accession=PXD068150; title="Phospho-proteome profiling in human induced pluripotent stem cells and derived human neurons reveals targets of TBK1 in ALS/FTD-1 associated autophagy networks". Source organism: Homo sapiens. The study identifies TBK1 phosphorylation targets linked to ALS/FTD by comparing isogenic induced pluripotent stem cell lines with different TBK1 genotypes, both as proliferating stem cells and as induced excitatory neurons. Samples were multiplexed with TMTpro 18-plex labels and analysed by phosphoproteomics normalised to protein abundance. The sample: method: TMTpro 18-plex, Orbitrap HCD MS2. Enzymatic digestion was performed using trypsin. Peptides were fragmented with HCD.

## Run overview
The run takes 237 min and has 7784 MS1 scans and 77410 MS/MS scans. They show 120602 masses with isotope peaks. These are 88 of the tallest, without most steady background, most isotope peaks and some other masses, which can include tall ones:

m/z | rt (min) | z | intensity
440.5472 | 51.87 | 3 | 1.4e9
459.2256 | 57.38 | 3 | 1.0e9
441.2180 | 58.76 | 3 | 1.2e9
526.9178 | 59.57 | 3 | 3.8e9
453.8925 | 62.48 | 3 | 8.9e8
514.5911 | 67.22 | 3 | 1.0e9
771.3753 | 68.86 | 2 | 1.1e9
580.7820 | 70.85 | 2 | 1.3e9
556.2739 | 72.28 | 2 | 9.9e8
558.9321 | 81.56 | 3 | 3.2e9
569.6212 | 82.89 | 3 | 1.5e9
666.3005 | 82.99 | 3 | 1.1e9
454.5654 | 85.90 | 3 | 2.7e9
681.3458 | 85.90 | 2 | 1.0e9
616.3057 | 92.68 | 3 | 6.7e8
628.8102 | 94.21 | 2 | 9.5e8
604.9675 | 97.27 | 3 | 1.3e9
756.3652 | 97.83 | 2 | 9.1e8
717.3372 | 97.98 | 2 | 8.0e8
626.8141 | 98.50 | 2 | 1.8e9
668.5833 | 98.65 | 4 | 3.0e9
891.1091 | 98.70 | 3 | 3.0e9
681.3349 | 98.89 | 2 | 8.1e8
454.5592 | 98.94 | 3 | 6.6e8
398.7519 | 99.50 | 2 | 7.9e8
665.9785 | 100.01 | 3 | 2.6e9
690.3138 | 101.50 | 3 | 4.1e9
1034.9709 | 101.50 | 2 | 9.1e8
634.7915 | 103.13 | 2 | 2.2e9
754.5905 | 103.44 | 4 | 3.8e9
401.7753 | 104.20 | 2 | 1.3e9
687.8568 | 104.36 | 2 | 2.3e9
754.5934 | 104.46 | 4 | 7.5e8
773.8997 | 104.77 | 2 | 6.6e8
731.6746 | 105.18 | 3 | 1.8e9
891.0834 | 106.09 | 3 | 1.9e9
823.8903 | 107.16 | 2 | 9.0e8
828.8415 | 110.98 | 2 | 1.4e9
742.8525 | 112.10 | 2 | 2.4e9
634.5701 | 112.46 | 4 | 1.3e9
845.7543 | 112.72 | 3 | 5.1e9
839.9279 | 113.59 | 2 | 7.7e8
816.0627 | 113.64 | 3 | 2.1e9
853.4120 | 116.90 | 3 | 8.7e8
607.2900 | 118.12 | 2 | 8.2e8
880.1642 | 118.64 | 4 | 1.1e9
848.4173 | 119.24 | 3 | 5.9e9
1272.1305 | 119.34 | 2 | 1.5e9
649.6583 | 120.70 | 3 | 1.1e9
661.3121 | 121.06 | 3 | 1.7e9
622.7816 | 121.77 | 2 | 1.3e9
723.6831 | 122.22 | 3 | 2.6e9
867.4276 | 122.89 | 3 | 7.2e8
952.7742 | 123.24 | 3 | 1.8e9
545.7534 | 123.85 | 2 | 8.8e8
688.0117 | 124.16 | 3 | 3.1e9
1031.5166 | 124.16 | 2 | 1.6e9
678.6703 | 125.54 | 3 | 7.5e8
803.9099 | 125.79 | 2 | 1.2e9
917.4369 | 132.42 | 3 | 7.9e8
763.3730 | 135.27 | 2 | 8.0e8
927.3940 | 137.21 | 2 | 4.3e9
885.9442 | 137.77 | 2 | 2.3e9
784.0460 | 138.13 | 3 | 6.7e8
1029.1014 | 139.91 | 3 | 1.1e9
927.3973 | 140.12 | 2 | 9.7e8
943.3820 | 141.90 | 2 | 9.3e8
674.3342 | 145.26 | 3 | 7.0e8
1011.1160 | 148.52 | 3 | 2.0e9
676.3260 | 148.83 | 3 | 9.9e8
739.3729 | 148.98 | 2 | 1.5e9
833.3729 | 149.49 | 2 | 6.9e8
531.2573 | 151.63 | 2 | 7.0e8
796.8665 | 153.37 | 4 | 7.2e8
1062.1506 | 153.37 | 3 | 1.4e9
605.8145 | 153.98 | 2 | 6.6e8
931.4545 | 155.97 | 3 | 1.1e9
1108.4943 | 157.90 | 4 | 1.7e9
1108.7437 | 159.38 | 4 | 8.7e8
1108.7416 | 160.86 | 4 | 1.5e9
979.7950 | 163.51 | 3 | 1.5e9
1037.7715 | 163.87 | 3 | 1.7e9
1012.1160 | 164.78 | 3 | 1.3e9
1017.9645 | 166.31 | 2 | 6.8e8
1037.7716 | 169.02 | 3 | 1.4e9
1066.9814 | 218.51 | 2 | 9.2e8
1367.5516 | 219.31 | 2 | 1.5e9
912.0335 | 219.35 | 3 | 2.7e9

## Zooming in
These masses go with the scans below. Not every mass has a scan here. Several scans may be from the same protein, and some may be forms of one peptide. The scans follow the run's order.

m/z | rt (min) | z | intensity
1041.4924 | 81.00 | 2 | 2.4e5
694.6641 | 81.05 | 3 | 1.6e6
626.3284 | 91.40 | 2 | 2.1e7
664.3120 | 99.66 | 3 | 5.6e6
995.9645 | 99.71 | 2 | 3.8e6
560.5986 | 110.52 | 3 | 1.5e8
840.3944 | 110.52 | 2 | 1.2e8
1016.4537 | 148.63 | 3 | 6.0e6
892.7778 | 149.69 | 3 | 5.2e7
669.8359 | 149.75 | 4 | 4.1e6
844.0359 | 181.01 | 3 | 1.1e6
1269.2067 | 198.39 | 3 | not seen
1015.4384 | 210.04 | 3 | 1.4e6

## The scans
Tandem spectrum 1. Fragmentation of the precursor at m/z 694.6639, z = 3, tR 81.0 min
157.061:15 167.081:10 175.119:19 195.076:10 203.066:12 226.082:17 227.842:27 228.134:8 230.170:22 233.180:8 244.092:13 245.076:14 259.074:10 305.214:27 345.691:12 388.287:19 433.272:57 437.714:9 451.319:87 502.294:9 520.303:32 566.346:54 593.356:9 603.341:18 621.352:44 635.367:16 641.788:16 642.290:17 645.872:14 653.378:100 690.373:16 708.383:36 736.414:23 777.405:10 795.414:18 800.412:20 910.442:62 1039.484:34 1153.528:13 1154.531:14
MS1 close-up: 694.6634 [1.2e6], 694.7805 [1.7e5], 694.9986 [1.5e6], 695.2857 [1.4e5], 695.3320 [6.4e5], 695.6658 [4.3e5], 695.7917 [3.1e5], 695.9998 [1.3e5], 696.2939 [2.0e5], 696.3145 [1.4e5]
Fragment assignments:
internal SD	203.066
internal EN-H2O	226.082
internal EN	244.092
internal DE	245.076
intact tag	305.214
b_1	433.272
y_1	451.319
b_2-H2O	502.294
b_2	520.303
y_2	566.346
a_3	593.356
b_3-H2O	603.341
b_3	621.352
y_3-H2O	635.367
y_3	653.378
b_4-H2O	690.373
b_4	708.383
y_4-CH4SO	736.414
b_5-H2O	777.405
b_5	795.414
y_4	800.412
b_6	910.442
b_7	1039.484
b_8	1153.528
y_7-H2O	1154.531
Possible peptides: {"[TMTpro]-QSTSSDENEM[Oxidation]SDK[TMTpro]": "99%"}
From: Tyrosine-protein phosphatase non-receptor type 13 (PTPN13, Q12923)

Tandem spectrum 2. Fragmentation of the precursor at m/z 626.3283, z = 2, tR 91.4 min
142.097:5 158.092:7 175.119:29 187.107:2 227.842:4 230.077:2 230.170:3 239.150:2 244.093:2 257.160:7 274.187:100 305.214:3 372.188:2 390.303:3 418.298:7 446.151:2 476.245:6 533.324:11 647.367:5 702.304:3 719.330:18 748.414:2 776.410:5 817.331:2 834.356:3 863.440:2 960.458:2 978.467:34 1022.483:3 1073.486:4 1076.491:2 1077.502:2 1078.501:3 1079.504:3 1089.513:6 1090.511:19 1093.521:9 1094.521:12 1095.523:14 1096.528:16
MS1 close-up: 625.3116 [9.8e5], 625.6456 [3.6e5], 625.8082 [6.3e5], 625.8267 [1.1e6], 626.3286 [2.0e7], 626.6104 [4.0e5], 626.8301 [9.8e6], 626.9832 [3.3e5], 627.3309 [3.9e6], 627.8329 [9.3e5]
Fragment assignments:
y_1-NH3	158.092
y_1	175.119
internal DN	230.077
internal NE	244.093
y_2-NH3	257.160
y_2	274.187
intact tag	305.214
y_3-NH3	372.188
a_1	390.303
b_1	418.298
internal DNES	446.151
y_4	476.245
b_2	533.324
b_3	647.367
y_6-NH3	702.304
y_6	719.330
a_4	748.414
b_4	776.410
y_7-NH3	817.331
y_7	834.356
b_5	863.440
b_6-H2O	960.458
b_6	978.467
Possible peptides: {"[TMTpro]-IDNESDVR": "99%"}
From: Disks large-associated protein 5 (DLGAP5, Q15398)

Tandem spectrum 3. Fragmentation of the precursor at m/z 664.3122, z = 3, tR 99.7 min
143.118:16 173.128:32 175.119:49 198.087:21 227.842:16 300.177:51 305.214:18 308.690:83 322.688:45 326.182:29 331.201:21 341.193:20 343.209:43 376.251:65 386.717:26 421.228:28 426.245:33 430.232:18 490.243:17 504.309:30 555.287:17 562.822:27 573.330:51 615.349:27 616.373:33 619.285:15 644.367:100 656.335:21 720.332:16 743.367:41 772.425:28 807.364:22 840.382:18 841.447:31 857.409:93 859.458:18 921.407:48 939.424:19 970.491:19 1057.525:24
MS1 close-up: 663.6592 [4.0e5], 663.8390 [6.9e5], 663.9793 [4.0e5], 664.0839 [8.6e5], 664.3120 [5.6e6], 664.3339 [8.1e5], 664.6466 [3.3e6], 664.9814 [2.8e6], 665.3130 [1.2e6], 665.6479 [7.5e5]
Fragment assignments:
y_1	175.119
intact tag	305.214
y_3-NH3	326.182
y_3	343.209
b_1	376.251
y_4-CH4SO	426.245
y_4	490.243
b_2	504.309
y_5-CH4SO	555.287
b_3-H3PO4	573.330
y_5	619.285
b_4-H3PO4	644.367
y_6-CH4SO	656.335
y_6	720.332
y_7-CH4SO	743.367
b_5-H3PO4	772.425
y_7	807.364
y_8-CH4SO	857.409
b_6-H3PO4	859.458
y_8	921.407
b_6-H2O	939.424
y_9-CH4SO	970.491
y_10-CH4SO	1057.525
Possible peptides: {"[TMTpro]-AQS[Phospho]AQSINSTEM[Oxidation]PAR": "99%"}
From: LON peptidase N-terminal domain and RING finger protein 1 (LONRF1, Q17RB8)

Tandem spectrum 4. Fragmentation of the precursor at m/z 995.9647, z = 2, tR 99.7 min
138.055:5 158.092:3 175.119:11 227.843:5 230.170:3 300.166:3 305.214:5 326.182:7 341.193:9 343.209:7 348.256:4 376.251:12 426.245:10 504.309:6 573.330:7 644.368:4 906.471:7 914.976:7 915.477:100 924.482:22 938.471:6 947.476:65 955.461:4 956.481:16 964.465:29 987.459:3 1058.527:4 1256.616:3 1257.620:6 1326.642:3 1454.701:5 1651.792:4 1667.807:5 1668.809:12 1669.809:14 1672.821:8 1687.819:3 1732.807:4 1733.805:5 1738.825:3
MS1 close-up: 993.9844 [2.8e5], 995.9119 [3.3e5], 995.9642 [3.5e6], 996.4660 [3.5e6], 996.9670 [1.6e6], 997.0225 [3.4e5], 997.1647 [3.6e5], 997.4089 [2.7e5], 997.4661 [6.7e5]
The same neutral mass as scan 3, in a different charge state and at about the same time. Shared peaks include that scan's b_1, b_2, y_1 and y_3.
Fragment assignments:
y_1-NH3	158.092
y_1	175.119
intact tag	305.214
y_3-NH3	326.182
y_3	343.209
a_1	348.256
b_1	376.251
y_4-CH4SO	426.245
b_2	504.309
b_3-H3PO4	573.330
b_4-H3PO4	644.368
precursor-NH3²⁺	987.459
y_12-CH4SO	1256.616
Possible peptides: {"[TMTpro]-AQS[Phospho]AQSINSTEM[Oxidation]PAR": "75%", "[TMTpro]-AQSAQS[Phospho]INSTEM[Oxidation]PAR": "10%"}
The fragments leave the site open.
From: LON peptidase N-terminal domain and RING finger protein 1 (LONRF1, Q17RB8)

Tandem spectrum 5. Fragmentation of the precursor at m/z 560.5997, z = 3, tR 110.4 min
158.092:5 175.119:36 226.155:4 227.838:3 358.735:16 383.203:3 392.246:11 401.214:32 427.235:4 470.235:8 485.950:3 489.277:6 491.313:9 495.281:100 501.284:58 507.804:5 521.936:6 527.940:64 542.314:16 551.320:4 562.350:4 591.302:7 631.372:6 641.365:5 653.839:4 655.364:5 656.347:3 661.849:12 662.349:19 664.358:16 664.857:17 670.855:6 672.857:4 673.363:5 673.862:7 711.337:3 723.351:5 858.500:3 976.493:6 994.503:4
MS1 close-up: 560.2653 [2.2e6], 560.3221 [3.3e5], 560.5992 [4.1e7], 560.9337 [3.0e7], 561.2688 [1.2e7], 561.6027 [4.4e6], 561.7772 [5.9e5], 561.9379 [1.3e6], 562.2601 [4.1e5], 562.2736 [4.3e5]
Fragment assignments:
y_1-NH3	158.092
y_1	175.119
y_3-H2O	383.203
b_1	392.246
y_3	401.214
y_7-H3PO4²⁺	427.235
y_4-H3PO4	470.235
b_2	491.313
b_7-H3PO4²⁺	507.804
precursor-H3PO4³⁺	527.940
b_3	562.350
b_8-H3PO4²⁺	591.302
b_4-H3PO4	631.372
b_4-H2O	711.337
b_6-H3PO4	858.500
Possible peptides: {"[TMTpro]-SVAS[Phospho]LNRS[Phospho]PER": "99%"}
From: Tyrosine-protein phosphatase non-receptor type 13 (PTPN13, Q12923)

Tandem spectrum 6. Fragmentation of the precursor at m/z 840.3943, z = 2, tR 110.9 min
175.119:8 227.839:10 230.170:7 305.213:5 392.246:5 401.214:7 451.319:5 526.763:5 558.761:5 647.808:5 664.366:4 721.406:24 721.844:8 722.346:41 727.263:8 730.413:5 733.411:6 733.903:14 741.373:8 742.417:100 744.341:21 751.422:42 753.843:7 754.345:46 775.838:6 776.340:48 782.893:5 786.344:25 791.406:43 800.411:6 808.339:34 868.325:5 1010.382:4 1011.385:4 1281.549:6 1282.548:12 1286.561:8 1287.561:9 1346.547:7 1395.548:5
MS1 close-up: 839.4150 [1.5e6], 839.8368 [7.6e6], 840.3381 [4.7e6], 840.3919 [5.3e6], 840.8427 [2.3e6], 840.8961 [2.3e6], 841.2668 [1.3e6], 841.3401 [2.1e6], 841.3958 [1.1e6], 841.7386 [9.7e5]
Same neutral mass as scan 5, at another charge and at about the same time. Shared peaks include that scan's b_1, y_1 and y_3.
Fragment assignments:
y_1	175.119
intact tag	305.213
b_1	392.246
y_3	401.214
b_10-H2O²⁺	744.341
precursor-H3PO4²⁺	791.406
Possible peptides: {"[TMTpro]-SVAS[Phospho]LNRS[Phospho]PER": "65%", "[TMTpro]-S[Phospho]VASLNRS[Phospho]PER": "15%", "[TMTpro]-S[Phospho]VAS[Phospho]LNRSPER": "5%"}
The fragments leave the site open.
From: Tyrosine-protein phosphatase non-receptor type 13 (PTPN13, Q12923)

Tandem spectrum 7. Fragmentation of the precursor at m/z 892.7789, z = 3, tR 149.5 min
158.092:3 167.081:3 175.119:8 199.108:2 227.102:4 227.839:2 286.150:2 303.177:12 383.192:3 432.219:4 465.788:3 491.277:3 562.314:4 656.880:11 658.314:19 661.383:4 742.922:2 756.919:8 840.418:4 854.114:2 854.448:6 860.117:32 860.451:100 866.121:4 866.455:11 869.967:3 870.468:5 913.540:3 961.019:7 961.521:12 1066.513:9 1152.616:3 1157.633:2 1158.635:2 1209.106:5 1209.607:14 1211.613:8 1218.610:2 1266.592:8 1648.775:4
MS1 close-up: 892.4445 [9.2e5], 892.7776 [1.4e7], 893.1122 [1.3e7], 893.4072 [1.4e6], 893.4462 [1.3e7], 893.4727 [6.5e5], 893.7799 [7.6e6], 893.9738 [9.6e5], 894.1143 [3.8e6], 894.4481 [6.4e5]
Fragment assignments:
y_1-NH3	158.092
y_1	175.119
internal EP-CO	199.108
internal EP	227.102
y_2-NH3	286.150
y_2	303.177
internal PGLD	383.192
y_3	432.219
b_6²⁺	465.788
b_2	491.277
b_3	562.314
b_10²⁺	656.880
y_5	658.314
b_4	661.383
b_12²⁺	756.919
y_7-H3PO4	840.418
precursor-H3PO4³⁺	860.117
b_14²⁺	869.967
b_14²⁺ iso1	870.468
b_6-NH3	913.540
b_16-H3PO4²⁺	961.019
b_16-H3PO4²⁺ iso1	961.521
y_9-H3PO4	1066.513
y_11-H3PO4	1266.592
y_15-H3PO4	1648.775
Possible peptides: {"[TMTpro]-GEAVLRPGLDAEPELS[Phospho]PEEQR": "99%"}
From: Protein cholesin (CHLSN, Q9BRJ6)

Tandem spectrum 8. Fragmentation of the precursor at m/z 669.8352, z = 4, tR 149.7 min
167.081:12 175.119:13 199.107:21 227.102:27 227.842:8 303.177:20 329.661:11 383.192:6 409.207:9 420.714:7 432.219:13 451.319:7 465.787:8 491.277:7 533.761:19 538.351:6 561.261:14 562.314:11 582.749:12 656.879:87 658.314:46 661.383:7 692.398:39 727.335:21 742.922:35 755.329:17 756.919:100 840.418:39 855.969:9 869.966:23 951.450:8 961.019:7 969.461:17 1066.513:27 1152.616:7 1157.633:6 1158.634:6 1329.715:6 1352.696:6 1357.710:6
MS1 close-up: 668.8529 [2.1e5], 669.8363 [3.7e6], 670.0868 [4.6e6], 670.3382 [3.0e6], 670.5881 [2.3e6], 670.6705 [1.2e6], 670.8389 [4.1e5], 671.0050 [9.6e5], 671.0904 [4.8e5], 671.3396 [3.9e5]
Same neutral mass as scan 7, at another charge and at about the same time. Shared peaks include that scan's b_6²⁺, b_10²⁺, b_12²⁺, b_14²⁺, y_1, y_2, y_3 and y_5.
Fragment assignments:
y_1	175.119
internal EP-CO	199.107
internal EP	227.102
y_2	303.177
y_5²⁺	329.661
internal PGLD	383.192
y_7-H3PO4²⁺	420.714
y_3	432.219
b_6²⁺	465.787
b_2	491.277
y_9-H3PO4²⁺	533.761
y_4	561.261
b_3	562.314
y_9²⁺	582.749
b_10²⁺	656.879
y_5	658.314
b_4	661.383
b_11²⁺	692.398
y_6-H3PO4	727.335
b_12²⁺	756.919
y_7-H3PO4	840.418
b_14²⁺	869.966
b_16-H3PO4²⁺	961.019
y_8-H3PO4	969.461
y_9-H3PO4	1066.513
Possible peptides: {"[TMTpro]-GEAVLRPGLDAEPELS[Phospho]PEEQR": "99%"}
From: Protein cholesin (CHLSN, Q9BRJ6)

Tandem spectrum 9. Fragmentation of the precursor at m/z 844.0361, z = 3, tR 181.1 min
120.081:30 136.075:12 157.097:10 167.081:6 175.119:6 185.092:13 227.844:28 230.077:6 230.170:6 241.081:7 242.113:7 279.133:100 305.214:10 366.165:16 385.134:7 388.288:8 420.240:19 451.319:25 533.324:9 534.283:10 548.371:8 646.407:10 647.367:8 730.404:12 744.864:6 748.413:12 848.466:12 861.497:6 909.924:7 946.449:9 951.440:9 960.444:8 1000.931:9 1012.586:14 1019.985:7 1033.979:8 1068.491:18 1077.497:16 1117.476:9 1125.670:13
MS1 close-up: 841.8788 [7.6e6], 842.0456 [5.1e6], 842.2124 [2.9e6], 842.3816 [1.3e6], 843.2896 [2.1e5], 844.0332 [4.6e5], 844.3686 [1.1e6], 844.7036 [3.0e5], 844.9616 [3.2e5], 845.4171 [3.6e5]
Fragment assignments:
imm(F)	120.081
imm(Y)	136.075
internal SP-CO	157.097
internal SP-H2O	167.081
internal SP	185.092
internal DN	230.077
y_2	279.133
intact tag	305.214
y_3	366.165
b_1	420.240
b_2	533.324
b_3	646.407
b_11-H3PO4²⁺	744.864
b_5	848.466
b_14-H3PO4²⁺	909.924
b_15-H3PO4²⁺	960.444
b_16-H3PO4²⁺	1033.979
b_17-H3PO4²⁺	1077.497
b_17-H2O²⁺	1117.476
Possible peptides: {"[TMTpro]-DILSDNS[Phospho]GREDSENTFSPY": "80%", "[TMTpro]-DILSDNSGREDS[Phospho]ENTFSPY": "10%", "[TMTpro]-DILS[Phospho]DNSGREDSENTFSPY": "5%"}
The fragments leave the site open.
From: Tyrosine-protein phosphatase non-receptor type 13 (PTPN13, Q12923)

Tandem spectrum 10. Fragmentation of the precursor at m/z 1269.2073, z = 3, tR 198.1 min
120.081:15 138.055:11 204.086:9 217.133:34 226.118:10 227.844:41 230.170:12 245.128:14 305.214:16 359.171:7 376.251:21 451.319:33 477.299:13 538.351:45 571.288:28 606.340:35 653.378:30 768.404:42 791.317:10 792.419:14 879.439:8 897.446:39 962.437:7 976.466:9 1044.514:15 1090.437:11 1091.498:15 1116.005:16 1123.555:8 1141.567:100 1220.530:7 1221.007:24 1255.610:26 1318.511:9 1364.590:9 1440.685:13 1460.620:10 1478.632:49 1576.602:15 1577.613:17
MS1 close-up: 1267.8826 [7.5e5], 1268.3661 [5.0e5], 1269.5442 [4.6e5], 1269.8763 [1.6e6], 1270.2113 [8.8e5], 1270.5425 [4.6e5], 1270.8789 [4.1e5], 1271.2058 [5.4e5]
Fragment assignments: nothing assigned
Possible peptides: none found

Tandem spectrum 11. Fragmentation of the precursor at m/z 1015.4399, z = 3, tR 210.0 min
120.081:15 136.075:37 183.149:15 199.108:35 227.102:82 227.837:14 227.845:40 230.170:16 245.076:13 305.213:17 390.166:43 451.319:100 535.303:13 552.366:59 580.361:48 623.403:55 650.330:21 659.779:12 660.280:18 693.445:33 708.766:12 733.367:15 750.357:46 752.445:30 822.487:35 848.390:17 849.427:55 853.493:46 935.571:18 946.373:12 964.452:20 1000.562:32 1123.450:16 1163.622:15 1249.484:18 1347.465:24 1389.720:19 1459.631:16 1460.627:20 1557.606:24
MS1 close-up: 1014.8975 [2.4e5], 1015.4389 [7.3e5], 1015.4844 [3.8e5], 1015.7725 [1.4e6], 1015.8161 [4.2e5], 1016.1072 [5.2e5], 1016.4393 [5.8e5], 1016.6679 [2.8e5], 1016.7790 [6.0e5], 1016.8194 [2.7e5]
Fragment assignments:
imm(F)	120.081
imm(Y)	136.075
internal PE-CO	199.108
internal PE	227.102
internal ED	245.076
intact tag	305.213
internal PEY	390.166
y_1	451.319
b_2	535.303
y_2	552.366
y_3	623.403
b_3	650.330
b_4-H3PO4	733.367
y_4	752.445
b_5-H3PO4	848.390
y_5	853.493
b_5	946.373
y_6	1000.562
b_7-H3PO4	1123.450
y_7	1163.622
b_9-H3PO4	1347.465
y_9	1389.720
b_11-H3PO4	1557.606
Possible peptides: {"[TMTpro]-TEDT[Phospho]DC[Carbamidomethyl]DGS[Phospho]PLPEYFTEATK[TMTpro]": "99%"}
From: Tyrosine-protein phosphatase non-receptor type 13 (PTPN13, Q12923)

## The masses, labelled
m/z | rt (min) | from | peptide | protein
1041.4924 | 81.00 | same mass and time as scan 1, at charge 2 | [TMTpro]-QSTSSDENEM[Oxidation]SDK[TMTpro] | PTPN13
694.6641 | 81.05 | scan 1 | [TMTpro]-QSTSSDENEM[Oxidation]SDK[TMTpro] | PTPN13
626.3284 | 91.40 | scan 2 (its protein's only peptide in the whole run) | [TMTpro]-IDNESDVR | DLGAP5 (rests on one peptide)
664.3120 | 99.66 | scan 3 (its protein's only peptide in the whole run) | [TMTpro]-AQS[Phospho]AQSINSTEM[Oxidation]PAR | LONRF1 (rests on one peptide)
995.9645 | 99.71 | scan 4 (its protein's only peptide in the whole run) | [TMTpro]-AQS[Phospho]AQSINSTEM[Oxidation]PAR (site uncertain) | LONRF1 (rests on one peptide)
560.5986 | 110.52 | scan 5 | [TMTpro]-SVAS[Phospho]LNRS[Phospho]PER | PTPN13
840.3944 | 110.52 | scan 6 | [TMTpro]-SVAS[Phospho]LNRS[Phospho]PER (site uncertain) | PTPN13
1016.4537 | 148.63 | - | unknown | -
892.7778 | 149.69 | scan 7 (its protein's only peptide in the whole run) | [TMTpro]-GEAVLRPGLDAEPELS[Phospho]PEEQR | CHLSN (rests on one peptide)
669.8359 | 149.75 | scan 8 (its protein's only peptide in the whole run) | [TMTpro]-GEAVLRPGLDAEPELS[Phospho]PEEQR | CHLSN (rests on one peptide)
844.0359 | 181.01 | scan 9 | [TMTpro]-DILSDNS[Phospho]GREDSENTFSPY (site uncertain) | PTPN13
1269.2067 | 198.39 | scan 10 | unknown | -
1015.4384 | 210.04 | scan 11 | [TMTpro]-TEDT[Phospho]DC[Carbamidomethyl]DGS[Phospho]PLPEYFTEATK[TMTpro] | PTPN13

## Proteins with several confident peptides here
- Scans 1, 5, 6, 9 and 11: 4 peptides of Tyrosine-protein phosphatase non-receptor type 13 (PTPN13, Q12923). These scans cover residues 257-275, 1026-1036, 1626-1638 and 2099-2118 of its 2485 residues.